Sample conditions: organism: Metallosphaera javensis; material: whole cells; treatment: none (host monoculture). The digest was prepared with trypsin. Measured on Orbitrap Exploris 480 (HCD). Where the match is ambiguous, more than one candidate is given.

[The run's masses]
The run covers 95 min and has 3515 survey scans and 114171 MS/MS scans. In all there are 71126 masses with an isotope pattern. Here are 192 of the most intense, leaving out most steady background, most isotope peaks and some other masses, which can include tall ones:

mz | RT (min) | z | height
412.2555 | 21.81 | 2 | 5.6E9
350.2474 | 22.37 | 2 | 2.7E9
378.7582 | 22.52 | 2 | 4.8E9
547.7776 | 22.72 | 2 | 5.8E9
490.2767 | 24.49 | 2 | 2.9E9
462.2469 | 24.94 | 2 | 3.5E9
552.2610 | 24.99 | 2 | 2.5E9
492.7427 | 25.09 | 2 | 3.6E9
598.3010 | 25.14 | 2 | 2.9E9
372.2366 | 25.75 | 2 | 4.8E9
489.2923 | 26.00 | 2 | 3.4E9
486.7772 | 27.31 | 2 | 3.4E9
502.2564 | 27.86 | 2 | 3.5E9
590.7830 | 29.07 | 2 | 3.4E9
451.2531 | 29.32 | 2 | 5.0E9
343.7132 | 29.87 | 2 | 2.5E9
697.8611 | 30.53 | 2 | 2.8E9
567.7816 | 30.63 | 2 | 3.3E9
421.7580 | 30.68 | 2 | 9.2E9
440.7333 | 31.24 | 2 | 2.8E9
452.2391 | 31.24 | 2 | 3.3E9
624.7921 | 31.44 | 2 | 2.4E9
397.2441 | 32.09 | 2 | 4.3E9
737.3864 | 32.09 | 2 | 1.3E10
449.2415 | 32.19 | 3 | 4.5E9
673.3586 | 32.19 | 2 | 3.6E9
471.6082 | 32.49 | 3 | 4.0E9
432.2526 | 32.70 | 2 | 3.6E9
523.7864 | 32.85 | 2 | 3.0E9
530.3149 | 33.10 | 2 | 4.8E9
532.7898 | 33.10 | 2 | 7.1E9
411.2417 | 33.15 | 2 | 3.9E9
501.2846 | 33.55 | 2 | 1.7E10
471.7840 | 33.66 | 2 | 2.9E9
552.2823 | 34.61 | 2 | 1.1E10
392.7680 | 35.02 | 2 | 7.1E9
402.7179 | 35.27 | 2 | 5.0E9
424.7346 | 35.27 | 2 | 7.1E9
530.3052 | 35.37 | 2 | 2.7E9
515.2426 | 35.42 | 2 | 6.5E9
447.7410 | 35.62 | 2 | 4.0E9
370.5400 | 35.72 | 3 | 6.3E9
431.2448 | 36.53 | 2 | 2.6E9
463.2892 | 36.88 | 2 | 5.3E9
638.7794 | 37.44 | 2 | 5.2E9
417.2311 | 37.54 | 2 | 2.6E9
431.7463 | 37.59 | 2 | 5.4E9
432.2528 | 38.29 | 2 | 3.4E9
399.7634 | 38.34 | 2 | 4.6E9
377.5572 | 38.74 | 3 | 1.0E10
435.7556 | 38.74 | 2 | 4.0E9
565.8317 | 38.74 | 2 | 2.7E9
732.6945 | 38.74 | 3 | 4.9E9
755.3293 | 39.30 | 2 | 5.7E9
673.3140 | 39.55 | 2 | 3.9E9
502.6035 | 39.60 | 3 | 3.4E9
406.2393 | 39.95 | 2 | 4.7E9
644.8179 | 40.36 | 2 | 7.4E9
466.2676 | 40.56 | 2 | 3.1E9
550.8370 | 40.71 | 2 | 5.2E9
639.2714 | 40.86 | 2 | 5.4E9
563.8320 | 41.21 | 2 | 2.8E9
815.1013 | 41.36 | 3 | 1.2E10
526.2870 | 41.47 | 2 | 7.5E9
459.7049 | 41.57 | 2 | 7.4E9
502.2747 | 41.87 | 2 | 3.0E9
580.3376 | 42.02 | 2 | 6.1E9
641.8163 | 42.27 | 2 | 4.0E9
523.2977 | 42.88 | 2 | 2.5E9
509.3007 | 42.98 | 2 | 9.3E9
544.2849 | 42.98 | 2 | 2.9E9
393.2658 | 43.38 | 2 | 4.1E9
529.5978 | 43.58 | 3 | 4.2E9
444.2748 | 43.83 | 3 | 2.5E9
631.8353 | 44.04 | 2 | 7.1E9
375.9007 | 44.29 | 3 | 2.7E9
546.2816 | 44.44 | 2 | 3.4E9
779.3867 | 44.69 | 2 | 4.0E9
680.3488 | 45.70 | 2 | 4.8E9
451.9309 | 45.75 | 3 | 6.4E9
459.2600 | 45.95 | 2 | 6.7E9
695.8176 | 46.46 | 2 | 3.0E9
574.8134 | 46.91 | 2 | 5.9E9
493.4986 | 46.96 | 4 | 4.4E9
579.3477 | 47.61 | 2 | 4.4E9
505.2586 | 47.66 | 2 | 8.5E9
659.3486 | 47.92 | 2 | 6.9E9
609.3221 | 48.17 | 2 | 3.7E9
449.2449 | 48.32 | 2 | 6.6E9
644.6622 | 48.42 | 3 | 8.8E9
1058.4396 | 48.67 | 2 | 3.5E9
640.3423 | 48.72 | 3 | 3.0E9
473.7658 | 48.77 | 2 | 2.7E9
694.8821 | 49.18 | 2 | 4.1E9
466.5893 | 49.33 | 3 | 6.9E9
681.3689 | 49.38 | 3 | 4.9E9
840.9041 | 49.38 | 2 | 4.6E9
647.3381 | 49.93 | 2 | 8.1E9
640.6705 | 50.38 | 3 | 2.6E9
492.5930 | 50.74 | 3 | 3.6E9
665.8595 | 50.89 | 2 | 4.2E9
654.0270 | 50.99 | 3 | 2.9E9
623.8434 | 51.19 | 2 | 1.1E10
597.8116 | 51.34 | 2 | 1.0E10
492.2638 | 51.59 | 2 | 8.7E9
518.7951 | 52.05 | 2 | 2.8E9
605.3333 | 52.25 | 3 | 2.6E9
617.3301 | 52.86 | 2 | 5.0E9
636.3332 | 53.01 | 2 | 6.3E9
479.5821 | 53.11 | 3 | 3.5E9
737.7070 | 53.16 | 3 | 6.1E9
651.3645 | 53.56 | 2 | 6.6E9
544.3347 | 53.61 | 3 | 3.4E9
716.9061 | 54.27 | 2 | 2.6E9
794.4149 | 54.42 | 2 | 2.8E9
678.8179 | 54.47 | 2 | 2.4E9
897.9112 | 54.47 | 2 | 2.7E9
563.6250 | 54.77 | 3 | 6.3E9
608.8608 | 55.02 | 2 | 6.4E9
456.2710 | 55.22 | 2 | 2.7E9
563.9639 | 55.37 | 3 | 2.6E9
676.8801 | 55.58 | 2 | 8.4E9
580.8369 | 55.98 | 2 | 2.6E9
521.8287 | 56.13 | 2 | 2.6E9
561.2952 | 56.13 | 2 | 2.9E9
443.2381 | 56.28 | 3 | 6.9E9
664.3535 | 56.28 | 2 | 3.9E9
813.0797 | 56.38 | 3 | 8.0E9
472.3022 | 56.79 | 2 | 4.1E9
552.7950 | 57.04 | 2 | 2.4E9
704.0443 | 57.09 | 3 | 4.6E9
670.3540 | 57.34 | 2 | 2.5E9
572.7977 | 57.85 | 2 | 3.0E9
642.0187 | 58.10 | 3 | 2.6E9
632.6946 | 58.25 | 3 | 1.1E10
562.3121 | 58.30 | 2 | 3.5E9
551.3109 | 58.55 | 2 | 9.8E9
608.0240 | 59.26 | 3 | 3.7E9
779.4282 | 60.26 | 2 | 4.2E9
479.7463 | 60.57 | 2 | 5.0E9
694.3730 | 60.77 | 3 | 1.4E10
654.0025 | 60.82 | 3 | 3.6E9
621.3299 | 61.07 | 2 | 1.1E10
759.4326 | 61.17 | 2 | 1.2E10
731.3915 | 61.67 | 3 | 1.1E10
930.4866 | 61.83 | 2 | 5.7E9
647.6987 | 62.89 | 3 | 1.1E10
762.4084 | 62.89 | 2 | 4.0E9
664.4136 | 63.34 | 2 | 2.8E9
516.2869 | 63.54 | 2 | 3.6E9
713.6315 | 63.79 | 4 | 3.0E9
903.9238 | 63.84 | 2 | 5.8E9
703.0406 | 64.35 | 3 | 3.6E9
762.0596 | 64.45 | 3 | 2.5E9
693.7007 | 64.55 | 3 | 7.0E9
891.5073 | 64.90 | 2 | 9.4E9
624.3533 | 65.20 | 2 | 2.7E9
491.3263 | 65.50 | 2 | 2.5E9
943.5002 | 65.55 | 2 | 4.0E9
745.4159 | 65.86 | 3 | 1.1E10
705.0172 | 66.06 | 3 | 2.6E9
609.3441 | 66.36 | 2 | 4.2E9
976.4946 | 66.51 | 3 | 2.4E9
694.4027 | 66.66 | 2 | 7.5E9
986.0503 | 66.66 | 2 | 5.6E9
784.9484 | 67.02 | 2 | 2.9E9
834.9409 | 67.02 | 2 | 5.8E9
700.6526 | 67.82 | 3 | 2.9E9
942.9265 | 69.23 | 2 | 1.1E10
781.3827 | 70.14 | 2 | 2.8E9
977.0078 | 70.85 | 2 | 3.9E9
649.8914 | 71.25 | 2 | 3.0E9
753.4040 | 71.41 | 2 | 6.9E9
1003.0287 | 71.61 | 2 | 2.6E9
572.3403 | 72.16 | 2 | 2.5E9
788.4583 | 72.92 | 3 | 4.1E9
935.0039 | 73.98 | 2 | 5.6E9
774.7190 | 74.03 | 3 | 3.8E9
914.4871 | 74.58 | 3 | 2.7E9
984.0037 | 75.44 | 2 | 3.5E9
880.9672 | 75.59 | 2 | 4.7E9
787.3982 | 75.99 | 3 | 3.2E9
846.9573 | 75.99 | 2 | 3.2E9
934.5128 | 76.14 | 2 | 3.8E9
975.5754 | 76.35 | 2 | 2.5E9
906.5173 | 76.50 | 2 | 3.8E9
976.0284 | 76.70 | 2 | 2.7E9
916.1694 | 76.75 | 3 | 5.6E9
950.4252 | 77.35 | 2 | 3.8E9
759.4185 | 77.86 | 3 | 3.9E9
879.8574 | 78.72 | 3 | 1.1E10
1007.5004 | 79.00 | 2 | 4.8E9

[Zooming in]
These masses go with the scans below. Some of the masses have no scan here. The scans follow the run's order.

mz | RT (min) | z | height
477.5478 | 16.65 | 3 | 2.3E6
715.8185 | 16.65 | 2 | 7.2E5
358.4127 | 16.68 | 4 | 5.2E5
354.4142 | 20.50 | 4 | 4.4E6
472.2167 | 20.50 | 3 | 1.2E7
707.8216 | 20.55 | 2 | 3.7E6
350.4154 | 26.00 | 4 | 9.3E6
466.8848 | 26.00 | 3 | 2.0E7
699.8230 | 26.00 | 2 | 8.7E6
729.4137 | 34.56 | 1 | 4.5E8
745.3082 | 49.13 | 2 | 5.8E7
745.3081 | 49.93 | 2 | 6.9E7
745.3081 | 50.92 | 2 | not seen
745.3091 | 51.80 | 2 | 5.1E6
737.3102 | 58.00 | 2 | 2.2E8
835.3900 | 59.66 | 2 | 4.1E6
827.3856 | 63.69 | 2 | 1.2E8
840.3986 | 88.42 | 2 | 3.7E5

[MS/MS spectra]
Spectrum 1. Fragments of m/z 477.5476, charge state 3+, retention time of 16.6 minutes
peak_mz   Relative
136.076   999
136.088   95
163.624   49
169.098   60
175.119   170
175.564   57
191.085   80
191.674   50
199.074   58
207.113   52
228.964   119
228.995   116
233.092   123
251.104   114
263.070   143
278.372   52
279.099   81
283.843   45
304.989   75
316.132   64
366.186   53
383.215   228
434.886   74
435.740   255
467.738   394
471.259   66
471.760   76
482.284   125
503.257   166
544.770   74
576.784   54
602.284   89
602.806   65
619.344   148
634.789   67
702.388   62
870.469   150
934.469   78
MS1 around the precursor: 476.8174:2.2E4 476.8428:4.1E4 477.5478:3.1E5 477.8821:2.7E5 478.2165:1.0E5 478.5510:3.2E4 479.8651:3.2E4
Shortlist:
1) YDM[Oxidation]APAM[Oxidation]HVAHR (very strong)
Assignments: 136.076 [Imm-Y]; 169.098 [internal-AP]; 175.119 [y1]; 251.104 [a2]; 263.070 [internal-DM[Oxidation]]; 279.099 [b2]; 316.132 [internal-M[Oxidation]AP]; 366.186 [y3-NH3]; 383.215 [y3]; 435.740 [y8-CH4SO²⁺]; 467.738 [y8²⁺]; 471.259 [y9-CH4SO²⁺]; 471.760 [y9-CH4SO²⁺ iso1]; 482.284 [y4]; 503.257 [y9²⁺]; 619.344 [y5]; 870.469 [y8-CH4SO]; 934.469 [y8]

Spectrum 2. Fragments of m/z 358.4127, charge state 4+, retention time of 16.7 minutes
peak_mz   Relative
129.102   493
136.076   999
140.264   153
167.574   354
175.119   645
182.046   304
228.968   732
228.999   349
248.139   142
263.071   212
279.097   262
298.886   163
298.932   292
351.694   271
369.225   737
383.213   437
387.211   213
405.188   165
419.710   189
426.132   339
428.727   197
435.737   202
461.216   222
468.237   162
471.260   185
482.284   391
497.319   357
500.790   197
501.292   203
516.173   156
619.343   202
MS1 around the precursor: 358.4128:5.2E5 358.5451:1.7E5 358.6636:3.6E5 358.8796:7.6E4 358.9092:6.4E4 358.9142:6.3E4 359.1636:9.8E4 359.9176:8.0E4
The same neutral mass as scan 1, in a different charge state and at about the same time. Shared peaks include scan 1's b2, y1, y3, y4 and y5.
Shortlist:
1) YDM[Oxidation]APAM[Oxidation]HVAHR (very strong)
Assignments: 136.076 [Imm-Y]; 175.119 [y1]; 279.097 [b2]; 383.213 [y3]; 426.132 [b3]; 482.284 [y4]; 619.343 [y5]

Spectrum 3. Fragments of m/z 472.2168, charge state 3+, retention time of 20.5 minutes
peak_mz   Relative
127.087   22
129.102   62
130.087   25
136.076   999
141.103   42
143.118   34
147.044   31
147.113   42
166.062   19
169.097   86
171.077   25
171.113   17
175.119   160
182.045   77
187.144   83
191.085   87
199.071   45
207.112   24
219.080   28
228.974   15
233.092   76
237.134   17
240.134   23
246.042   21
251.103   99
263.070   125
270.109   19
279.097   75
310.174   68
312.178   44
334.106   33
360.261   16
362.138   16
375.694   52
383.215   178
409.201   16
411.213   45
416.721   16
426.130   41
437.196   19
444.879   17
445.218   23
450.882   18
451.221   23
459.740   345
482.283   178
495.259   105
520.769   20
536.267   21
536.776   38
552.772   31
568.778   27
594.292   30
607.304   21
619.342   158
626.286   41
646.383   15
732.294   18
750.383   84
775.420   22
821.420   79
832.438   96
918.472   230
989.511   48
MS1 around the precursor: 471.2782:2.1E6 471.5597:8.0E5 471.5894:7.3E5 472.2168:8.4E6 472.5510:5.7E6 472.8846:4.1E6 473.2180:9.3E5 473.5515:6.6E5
Relative to scan 1, the neutral mass is about 15.99 Da lighter. The peaks in common include that scan's b2, y1, y3, y4 and y5. Moved by the same mass, divided by the ion's charge: that scan's y8 to 918.472, y8²⁺ to 459.740, y9²⁺ to 495.259.
Shortlist:
1) YDM[Oxidation]APAMHVAHR (very strong)
Assignments: 136.076 [Imm-Y]; 141.103 [internal-AP-CO]; 143.118 [internal-VA-CO]; 169.097 [internal-AP]; 171.113 [internal-VA]; 175.119 [y1]; 191.085 [internal-M[Oxidation]A-CO]; 219.080 [internal-M[Oxidation]A]; 237.134 [internal-HV]; 240.134 [internal-APA]; 251.103 [a2]; 263.070 [internal-DM[Oxidation]]; 279.097 [b2]; 310.174 [y5²⁺]; 312.178 [y2]; 334.106 [internal-DM[Oxidation]A]; 362.138 [b3-CH4SO]; 375.694 [y6²⁺]; 383.215 [y3]; 411.213 [y7²⁺]; 426.130 [b3]; 437.196 [internal-PAMH]; 450.882 [precursor-CH4SO³⁺]; 451.221 [precursor-CH4SO³⁺ iso1]; 459.740 [y8²⁺]; 482.283 [y4]; 495.259 [y9²⁺]; 536.267 [internal-PAMHV]; 536.776 [y10-CH4SO²⁺]; 568.778 [y10²⁺]; 594.292 [y11-CH4SO²⁺]; 607.304 [internal-PAMHVA]; 619.342 [y5]; 626.286 [y11²⁺]; 750.383 [y6]; 821.420 [y7]; 918.472 [y8]; 989.511 [y9]

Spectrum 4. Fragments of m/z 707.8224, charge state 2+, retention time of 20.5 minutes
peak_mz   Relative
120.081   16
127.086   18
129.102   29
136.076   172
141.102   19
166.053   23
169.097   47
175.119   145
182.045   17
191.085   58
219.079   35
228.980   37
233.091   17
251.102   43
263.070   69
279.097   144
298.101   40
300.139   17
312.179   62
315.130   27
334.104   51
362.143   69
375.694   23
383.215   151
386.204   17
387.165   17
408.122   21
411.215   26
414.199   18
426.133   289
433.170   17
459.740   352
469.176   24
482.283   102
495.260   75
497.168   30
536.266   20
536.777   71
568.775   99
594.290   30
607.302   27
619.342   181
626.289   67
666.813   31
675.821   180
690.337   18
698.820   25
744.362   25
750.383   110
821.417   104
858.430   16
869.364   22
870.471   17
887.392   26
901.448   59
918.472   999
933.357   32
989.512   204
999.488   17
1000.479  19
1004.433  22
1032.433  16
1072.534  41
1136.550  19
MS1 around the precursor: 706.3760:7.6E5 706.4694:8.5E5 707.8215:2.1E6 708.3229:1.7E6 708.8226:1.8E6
Same neutral mass as scan 3, at another charge and at about the same time. Recurring here: that scan's y7, y7²⁺, y8, y8²⁺, y9, y9²⁺, y10²⁺ and y11²⁺.
Shortlist:
1) YDM[Oxidation]APAMHVAHR (very strong)
Assignments: 136.076 [Imm-Y]; 141.102 [internal-AP-CO]; 169.097 [internal-AP]; 175.119 [y1]; 191.085 [internal-M[Oxidation]A-CO]; 219.079 [internal-M[Oxidation]A]; 251.102 [a2]; 263.070 [internal-DM[Oxidation]]; 279.097 [b2]; 300.139 [internal-PAM]; 312.179 [y2]; 334.104 [internal-DM[Oxidation]A]; 375.694 [y6²⁺]; 383.215 [y3]; 408.122 [b3-H2O]; 411.215 [y7²⁺]; 426.133 [b3]; 433.170 [b4-CH4SO]; 459.740 [y8²⁺]; 469.176 [a4]; 482.283 [y4]; 495.260 [y9²⁺]; 497.168 [b4]; 536.266 [internal-PAMHV]; 536.777 [y10-CH4SO²⁺]; 568.775 [y10²⁺]; 594.290 [y11-CH4SO²⁺]; 607.302 [internal-PAMHVA]; 619.342 [y5]; 626.289 [y11²⁺]; 675.821 [precursor-CH4SO²⁺]; 698.820 [precursor-H2O²⁺]; 750.383 [y6]; 821.417 [y7]; 869.364 [b8-CH4SO]; 901.448 [y8-NH3]; 918.472 [y8]; 933.357 [b8]; 989.512 [y9]; 1004.433 [a9]; 1032.433 [b9]; 1136.550 [y10]

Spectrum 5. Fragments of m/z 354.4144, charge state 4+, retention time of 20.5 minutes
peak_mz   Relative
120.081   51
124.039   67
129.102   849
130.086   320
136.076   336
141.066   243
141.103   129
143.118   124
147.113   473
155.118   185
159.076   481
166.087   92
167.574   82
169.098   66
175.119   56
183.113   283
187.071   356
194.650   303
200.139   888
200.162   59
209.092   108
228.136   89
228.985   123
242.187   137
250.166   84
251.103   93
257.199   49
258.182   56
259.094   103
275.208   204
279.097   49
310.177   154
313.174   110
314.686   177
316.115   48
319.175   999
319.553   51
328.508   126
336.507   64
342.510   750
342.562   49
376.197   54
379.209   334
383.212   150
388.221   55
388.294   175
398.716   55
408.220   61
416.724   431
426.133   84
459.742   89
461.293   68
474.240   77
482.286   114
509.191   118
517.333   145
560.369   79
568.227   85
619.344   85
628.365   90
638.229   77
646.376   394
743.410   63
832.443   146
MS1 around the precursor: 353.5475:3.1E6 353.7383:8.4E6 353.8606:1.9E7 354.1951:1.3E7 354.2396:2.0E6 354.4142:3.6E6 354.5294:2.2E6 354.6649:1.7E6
Same neutral mass as scan 3, in a different charge state and at about the same time. The peaks in common include scan 3's b2, b3, y1, y3, y4, y5, y5²⁺ and y8²⁺.
Shortlist:
1) YDM[Oxidation]APAMHVAHR (strong)
Assignments: 136.076 [Imm-Y]; 175.119 [y1]; 251.103 [a2]; 279.097 [b2]; 310.177 [y5²⁺]; 383.212 [y3]; 426.133 [b3]; 459.742 [y8²⁺]; 482.286 [y4]; 619.344 [y5]

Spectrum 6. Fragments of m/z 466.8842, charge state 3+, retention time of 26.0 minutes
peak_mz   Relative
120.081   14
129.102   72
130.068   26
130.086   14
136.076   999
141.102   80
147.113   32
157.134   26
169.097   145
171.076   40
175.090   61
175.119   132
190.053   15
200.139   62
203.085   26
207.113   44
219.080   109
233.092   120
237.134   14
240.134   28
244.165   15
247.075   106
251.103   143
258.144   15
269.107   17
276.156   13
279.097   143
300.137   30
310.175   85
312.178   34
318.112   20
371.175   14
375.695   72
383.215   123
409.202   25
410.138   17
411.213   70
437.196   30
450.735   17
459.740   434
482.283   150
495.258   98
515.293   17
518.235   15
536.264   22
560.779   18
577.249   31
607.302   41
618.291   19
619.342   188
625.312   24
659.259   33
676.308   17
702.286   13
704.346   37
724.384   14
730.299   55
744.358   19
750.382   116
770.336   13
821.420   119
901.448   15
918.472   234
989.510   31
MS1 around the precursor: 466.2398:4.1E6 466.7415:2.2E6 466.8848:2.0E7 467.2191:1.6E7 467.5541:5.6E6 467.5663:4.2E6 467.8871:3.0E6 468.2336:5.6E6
Relative to scan 5, the neutral mass is about 16.00 Da lighter. Shared peaks include scan 5's b2, y1, y3, y4, y5, y5²⁺ and y8²⁺. Shifted by that mass: that scan's b3 to 410.138.
Shortlist:
1) YDMAPAMHVAHR (very strong)
Assignments: 136.076 [Imm-Y]; 141.102 [internal-AP-CO]; 169.097 [internal-AP]; 175.090 [internal-MA-CO]; 175.119 [y1]; 203.085 [internal-MA]; 219.080 [internal-DM-CO]; 237.134 [internal-HV]; 240.134 [internal-APA]; 247.075 [internal-DM]; 251.103 [a2]; 269.107 [internal-MH]; 279.097 [b2]; 300.137 [internal-MAP]; 310.175 [y5²⁺]; 312.178 [y2]; 318.112 [internal-DMA]; 371.175 [internal-MAPA]; 375.695 [y6²⁺]; 383.215 [y3]; 410.138 [b3]; 411.213 [y7²⁺]; 437.196 [internal-PAMH]; 459.740 [y8²⁺]; 482.283 [y4]; 495.258 [y9²⁺]; 536.264 [internal-PAMHV]; 560.779 [y10²⁺]; 607.302 [internal-PAMHVA]; 618.291 [y11²⁺]; 619.342 [y5]; 750.382 [y6]; 821.420 [y7]; 901.448 [y8-NH3]; 918.472 [y8]; 989.510 [y9]

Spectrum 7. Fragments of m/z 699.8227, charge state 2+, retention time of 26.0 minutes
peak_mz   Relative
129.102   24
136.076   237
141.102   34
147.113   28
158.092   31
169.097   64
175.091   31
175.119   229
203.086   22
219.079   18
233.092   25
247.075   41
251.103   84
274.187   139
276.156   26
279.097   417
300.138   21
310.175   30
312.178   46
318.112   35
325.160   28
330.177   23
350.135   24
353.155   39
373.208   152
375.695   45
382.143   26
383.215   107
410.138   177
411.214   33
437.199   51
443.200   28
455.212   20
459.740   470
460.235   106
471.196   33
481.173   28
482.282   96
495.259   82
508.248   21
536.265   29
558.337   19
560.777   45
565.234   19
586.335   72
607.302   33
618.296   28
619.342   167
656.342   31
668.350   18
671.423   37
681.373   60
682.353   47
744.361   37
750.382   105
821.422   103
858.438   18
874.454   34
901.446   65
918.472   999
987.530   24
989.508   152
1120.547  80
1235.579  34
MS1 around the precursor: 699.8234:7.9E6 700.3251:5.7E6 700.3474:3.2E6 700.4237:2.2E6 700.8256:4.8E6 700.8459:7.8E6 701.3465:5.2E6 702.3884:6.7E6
Same neutral mass as scan 6, in a different charge state and at about the same time. Shared peaks include scan 6's y7, y7²⁺, y8, y8²⁺, y9, y9²⁺, y10²⁺ and y11²⁺.
Shortlist:
1) YDMAPAMHVAHR (very strong)
Assignments: 136.076 [Imm-Y]; 141.102 [internal-AP-CO]; 158.092 [y1-NH3]; 169.097 [internal-AP]; 175.091 [internal-MA-CO]; 175.119 [y1]; 203.086 [internal-MA]; 219.079 [internal-DM-CO]; 247.075 [internal-DM]; 251.103 [a2]; 279.097 [b2]; 300.138 [internal-MAP]; 312.178 [y2]; 318.112 [internal-DMA]; 375.695 [y6²⁺]; 382.143 [a3]; 383.215 [y3]; 410.138 [b3]; 411.214 [y7²⁺]; 437.199 [internal-PAMH]; 459.740 [y8²⁺]; 481.173 [b4]; 482.282 [y4]; 495.259 [y9²⁺]; 536.265 [internal-PAMHV]; 560.777 [y10²⁺]; 607.302 [internal-PAMHVA]; 618.296 [y11²⁺]; 619.342 [y5]; 750.382 [y6]; 821.422 [y7]; 901.446 [y8-NH3]; 918.472 [y8]; 989.508 [y9]; 1120.547 [y10]; 1235.579 [y11]

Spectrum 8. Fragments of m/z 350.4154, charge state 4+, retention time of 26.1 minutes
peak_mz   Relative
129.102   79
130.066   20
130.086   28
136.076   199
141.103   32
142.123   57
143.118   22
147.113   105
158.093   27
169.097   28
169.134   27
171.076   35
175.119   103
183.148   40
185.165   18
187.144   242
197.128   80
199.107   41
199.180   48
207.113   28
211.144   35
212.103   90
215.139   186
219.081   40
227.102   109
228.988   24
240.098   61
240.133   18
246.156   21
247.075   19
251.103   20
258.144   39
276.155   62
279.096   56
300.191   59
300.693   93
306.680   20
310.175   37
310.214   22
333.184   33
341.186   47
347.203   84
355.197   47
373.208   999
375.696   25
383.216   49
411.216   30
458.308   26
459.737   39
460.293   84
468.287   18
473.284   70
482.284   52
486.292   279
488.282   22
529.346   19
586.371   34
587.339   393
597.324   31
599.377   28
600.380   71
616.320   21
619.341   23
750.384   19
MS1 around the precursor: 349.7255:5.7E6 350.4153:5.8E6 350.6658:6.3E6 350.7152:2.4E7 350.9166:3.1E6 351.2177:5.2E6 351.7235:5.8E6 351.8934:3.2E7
Same neutral mass as scan 7, at another charge and at about the same time. Recurring here: that scan's y1, y3, y4, y5, y6, y6²⁺, y7²⁺ and y8²⁺.
Shortlist:
1) YDMAPAMHVAHR (strong)
Assignments: 136.076 [Imm-Y]; 158.093 [y1-NH3]; 175.119 [y1]; 251.103 [a2]; 279.096 [b2]; 310.175 [y5²⁺]; 375.696 [y6²⁺]; 383.216 [y3]; 411.216 [y7²⁺]; 459.737 [y8²⁺]; 482.284 [y4]; 619.341 [y5]; 750.384 [y6]

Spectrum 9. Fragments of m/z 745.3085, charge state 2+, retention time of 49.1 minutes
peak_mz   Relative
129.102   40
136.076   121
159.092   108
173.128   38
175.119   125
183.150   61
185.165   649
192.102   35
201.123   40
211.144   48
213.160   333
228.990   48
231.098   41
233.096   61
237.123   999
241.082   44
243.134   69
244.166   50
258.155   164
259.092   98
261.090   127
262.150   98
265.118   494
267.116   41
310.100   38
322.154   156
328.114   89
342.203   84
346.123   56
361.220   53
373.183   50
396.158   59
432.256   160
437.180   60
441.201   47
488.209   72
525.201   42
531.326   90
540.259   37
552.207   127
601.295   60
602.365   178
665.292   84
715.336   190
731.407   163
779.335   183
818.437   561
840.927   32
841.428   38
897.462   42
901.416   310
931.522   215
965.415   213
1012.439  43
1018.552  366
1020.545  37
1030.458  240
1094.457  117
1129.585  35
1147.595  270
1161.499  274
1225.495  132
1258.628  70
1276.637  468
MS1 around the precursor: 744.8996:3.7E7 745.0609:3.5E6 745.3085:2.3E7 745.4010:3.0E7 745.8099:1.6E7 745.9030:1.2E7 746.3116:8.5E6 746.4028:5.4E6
Shortlist:
1) TYMEWNIDDM[Oxidation]R (very strong)
Assignments: 136.076 [Imm-Y]; 159.092 [Imm-W]; 175.119 [y1]; 237.123 [a2]; 258.155 [y2-CH4SO]; 265.118 [b2]; 322.154 [y2]; 373.183 [y3-CH4SO]; 396.158 [b3]; 437.180 [y3]; 488.209 [y4-CH4SO]; 525.201 [b4]; 552.207 [y4]; 601.295 [y5-CH4SO]; 665.292 [y5]; 715.336 [y6-CH4SO]; 779.335 [y6]; 901.416 [y7-CH4SO]; 965.415 [y7]; 1030.458 [y8-CH4SO]; 1094.457 [y8]; 1161.499 [y9-CH4SO]; 1225.495 [y9]

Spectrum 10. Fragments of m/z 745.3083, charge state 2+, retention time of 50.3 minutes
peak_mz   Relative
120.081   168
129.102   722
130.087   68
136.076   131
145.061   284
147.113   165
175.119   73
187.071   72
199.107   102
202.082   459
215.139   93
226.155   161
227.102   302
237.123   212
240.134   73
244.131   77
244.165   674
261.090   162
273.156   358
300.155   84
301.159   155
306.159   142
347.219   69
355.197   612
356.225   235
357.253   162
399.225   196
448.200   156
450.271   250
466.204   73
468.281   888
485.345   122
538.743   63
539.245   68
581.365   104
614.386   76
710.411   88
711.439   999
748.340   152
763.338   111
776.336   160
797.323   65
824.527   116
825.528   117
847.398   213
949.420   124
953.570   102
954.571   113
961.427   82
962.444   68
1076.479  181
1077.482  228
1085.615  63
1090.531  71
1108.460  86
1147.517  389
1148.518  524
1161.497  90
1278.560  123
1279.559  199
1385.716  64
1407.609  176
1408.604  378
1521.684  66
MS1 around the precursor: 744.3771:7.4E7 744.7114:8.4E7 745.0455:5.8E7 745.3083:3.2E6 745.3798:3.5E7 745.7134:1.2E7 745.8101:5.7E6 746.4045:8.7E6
Shortlist:
1) TYM[Oxidation]EWNIDDMR (strong)
Assignments: 136.076 [Imm-Y]; 175.119 [y1]; 237.123 [a2]; 306.159 [y2]; 466.204 [y7-H2O²⁺]; 763.338 [y6]; 949.420 [y7]; 1161.497 [y9-CH4SO]
Likely also present: SGGVFYHVNDAMEIPEKLPK, 3+, precursor 744.38. Ions: 145.061 [b2]; 147.113 [y1]; 202.082 [b3]; 244.165 [y2]; 485.345 [y4]; 614.386 [y5]; 711.439 [y6]; 748.340 [b7]; 824.527 [y7]; 953.570 [y8]; 1076.479 [b10]; 1147.517 [b11]; 1278.560 [b12]; 1407.609 [b13]

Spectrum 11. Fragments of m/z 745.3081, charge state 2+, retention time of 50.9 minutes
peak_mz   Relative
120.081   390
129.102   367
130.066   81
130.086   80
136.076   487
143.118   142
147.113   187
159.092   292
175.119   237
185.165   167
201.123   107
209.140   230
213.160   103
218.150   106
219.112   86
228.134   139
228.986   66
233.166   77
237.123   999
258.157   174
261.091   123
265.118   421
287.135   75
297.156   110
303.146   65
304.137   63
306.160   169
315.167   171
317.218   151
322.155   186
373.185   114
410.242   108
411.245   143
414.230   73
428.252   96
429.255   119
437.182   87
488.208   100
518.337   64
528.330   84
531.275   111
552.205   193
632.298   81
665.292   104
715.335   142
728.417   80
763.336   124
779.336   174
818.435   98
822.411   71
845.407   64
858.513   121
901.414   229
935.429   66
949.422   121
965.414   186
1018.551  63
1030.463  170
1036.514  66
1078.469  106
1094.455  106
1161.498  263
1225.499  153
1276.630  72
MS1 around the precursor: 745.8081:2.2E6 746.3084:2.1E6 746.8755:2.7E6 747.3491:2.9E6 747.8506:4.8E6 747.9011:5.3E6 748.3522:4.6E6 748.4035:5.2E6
The same precursor as scan 9, but 2 min later. The peaks in common include that scan's y2, y3, y4, y5, y6, y7, y8 and y9.
Shortlist:
1) TYMEWNIDDM[Oxidation]R (very strong)
Assignments: 136.076 [Imm-Y]; 159.092 [Imm-W]; 175.119 [y1]; 237.123 [a2]; 258.157 [y2-CH4SO]; 265.118 [b2]; 322.155 [y2]; 373.185 [y3-CH4SO]; 437.182 [y3]; 488.208 [y4-CH4SO]; 552.205 [y4]; 665.292 [y5]; 715.335 [y6-CH4SO]; 779.336 [y6]; 901.414 [y7-CH4SO]; 965.414 [y7]; 1030.463 [y8-CH4SO]; 1094.455 [y8]; 1161.498 [y9-CH4SO]; 1225.499 [y9]

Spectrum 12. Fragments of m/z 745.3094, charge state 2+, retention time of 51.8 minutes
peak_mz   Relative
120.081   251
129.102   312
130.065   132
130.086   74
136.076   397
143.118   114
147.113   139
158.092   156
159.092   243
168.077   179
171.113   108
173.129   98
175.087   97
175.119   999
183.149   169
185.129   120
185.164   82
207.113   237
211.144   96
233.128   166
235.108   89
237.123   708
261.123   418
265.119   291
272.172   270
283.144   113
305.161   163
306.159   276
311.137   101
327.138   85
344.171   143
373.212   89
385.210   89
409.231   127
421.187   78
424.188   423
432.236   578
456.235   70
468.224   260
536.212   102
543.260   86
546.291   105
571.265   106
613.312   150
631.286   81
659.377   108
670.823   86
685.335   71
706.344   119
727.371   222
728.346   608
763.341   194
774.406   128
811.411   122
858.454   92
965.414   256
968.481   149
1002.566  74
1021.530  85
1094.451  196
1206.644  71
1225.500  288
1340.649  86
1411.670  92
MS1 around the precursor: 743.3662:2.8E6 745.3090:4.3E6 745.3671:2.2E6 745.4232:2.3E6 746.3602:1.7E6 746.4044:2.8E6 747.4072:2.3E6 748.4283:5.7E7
The same precursor as scan 9, but 3 min later. A modification may sit on another residue here, which would move the fragments between the two sites. The peaks in common include scan 9's b2, y1, y7, y8 and y9.
Shortlist:
1) TYMEW[Oxidation]NIDDMR (strong)
Assignments: 136.076 [Imm-Y]; 158.092 [y1-NH3]; 159.092 [Imm-W]; 175.119 [y1]; 237.123 [a2]; 265.119 [b2]; 306.159 [y2]; 421.187 [y3]; 536.212 [y4]; 631.286 [y5-H2O]; 763.341 [y6]; 965.414 [y7]; 1094.451 [y8]; 1225.500 [y9]

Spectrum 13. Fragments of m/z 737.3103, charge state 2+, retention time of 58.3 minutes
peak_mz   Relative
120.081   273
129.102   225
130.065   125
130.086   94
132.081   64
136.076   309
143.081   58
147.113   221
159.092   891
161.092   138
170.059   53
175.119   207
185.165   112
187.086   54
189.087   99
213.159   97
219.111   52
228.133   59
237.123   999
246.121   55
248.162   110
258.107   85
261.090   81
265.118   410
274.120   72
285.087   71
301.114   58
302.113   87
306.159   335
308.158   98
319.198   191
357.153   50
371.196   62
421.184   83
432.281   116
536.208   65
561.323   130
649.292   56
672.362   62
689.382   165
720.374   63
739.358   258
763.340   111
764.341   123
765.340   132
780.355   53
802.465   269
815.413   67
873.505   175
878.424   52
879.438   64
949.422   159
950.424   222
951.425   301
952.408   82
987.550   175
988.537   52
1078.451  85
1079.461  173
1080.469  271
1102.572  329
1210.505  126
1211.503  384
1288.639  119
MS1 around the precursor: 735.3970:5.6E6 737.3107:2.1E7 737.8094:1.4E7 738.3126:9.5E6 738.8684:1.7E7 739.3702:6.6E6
Relative to scan 11, the neutral mass is about 16.00 Da lighter. Shared peaks include that scan's b2 and y1. Moved by the same mass: that scan's y2 to 306.159, y3 to 421.184, y4 to 536.208, y5 to 649.292, y6 to 763.340.
Shortlist:
1) TYMEWNIDDMR (very strong)
Assignments: 136.076 [Imm-Y]; 159.092 [Imm-W]; 175.119 [y1]; 237.123 [a2]; 265.118 [b2]; 306.159 [y2]; 421.184 [y3]; 536.208 [y4]; 649.292 [y5]; 763.340 [y6]; 949.422 [y7]; 1078.451 [y8]

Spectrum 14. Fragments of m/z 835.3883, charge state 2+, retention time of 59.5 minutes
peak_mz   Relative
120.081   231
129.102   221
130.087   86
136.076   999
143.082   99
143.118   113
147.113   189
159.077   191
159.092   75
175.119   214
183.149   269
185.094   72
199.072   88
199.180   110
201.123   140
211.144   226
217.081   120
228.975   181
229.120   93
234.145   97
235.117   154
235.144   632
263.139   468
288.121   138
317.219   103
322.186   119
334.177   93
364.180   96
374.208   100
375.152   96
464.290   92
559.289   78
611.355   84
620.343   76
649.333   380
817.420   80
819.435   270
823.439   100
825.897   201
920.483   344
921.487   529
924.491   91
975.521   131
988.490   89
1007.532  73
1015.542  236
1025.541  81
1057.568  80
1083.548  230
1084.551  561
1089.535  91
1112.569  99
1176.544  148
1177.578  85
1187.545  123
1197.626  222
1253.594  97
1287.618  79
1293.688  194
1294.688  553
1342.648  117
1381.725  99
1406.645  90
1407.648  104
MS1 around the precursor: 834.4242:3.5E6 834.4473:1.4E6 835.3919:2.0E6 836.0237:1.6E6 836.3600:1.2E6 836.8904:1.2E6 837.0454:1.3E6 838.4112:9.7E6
Shortlist:
1) VYAC[Carbamidomethyl]STTM[Oxidation]EFFGLK (strong)
Assignments: 120.081 [Imm-F]; 129.102 [y1-H2O]; 130.087 [y1-NH3]; 136.076 [Imm-Y]; 147.113 [y1]; 235.144 [a2]; 263.139 [b2]; 317.219 [y3]; 334.177 [b3]; 464.290 [y4]; 611.355 [y5]; 823.439 [y7-CH4SO]; 924.491 [y8-CH4SO]; 988.490 [y8]; 1089.535 [y9]; 1112.569 [y10-CH4SO]; 1176.544 [y10]; 1407.648 [y12]

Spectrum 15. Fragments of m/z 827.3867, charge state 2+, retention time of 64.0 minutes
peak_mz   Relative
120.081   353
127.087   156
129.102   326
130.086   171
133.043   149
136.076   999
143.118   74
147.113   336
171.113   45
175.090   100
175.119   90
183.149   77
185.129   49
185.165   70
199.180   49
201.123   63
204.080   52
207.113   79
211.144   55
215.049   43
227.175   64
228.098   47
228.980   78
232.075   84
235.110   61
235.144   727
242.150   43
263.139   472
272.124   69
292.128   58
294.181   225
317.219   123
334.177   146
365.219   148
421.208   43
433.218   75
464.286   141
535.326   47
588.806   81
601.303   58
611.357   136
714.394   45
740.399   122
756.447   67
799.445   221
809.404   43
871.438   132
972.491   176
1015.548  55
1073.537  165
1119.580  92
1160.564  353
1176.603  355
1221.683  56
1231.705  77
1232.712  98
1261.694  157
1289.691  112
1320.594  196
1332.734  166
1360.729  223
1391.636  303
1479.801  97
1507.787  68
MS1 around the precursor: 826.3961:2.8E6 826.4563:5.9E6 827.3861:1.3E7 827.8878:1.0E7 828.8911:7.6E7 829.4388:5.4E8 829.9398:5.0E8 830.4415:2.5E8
Against scan 14, the neutral mass is about 16.00 Da lighter. Shared peaks include that scan's b2, b3, y1, y3, y4 and y5. Moved by the same mass: that scan's y8 to 972.491, y9 to 1073.537, y10 to 1160.564, y12 to 1391.636.
Shortlist:
1) VYAC[Carbamidomethyl]STTMEFFGLK (very strong)
Assignments: 120.081 [Imm-F]; 129.102 [y1-H2O]; 130.086 [y1-NH3]; 133.043 [Imm-C(cam)]; 136.076 [Imm-Y]; 143.118 [internal-GL-CO]; 147.113 [y1]; 171.113 [internal-GL]; 204.080 [internal-AC[Carbamidomethyl]-CO]; 207.113 [internal-YA-CO]; 232.075 [internal-AC[Carbamidomethyl]]; 235.110 [internal-YA]; 235.144 [a2]; 263.139 [b2]; 317.219 [y3]; 334.177 [b3]; 464.286 [y4]; 611.357 [y5]; 740.399 [y6]; 871.438 [y7]; 972.491 [y8]; 1073.537 [y9]; 1160.564 [y10]; 1320.594 [y11]; 1391.636 [y12]

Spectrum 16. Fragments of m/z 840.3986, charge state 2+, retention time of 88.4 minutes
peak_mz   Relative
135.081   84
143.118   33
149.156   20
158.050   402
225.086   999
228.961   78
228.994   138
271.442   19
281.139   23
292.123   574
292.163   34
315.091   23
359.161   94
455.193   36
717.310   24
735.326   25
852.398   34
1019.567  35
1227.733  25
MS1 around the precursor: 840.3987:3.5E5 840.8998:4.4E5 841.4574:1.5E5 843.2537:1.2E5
Shortlist: no reliable match

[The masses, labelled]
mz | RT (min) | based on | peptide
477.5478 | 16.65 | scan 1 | YDM[Oxidation]APAM[Oxidation]HVAHR
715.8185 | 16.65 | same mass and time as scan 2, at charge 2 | YDM[Oxidation]APAM[Oxidation]HVAHR
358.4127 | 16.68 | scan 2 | YDM[Oxidation]APAM[Oxidation]HVAHR
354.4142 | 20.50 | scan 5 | YDM[Oxidation]APAMHVAHR
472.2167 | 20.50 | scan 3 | YDM[Oxidation]APAMHVAHR
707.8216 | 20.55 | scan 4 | YDM[Oxidation]APAMHVAHR
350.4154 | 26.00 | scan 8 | YDMAPAMHVAHR
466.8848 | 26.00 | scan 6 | YDMAPAMHVAHR
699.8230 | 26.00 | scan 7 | YDMAPAMHVAHR
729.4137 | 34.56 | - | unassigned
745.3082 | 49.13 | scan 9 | TYMEWNIDDM[Oxidation]R
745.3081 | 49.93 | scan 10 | TYM[Oxidation]EWNIDDMR
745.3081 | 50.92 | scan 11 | TYMEWNIDDM[Oxidation]R
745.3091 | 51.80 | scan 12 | TYMEW[Oxidation]NIDDMR
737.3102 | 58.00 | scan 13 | TYMEWNIDDMR
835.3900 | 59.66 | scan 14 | VYAC[Carbamidomethyl]STTM[Oxidation]EFFGLK
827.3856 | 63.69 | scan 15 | VYAC[Carbamidomethyl]STTMEFFGLK
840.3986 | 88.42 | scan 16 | unassigned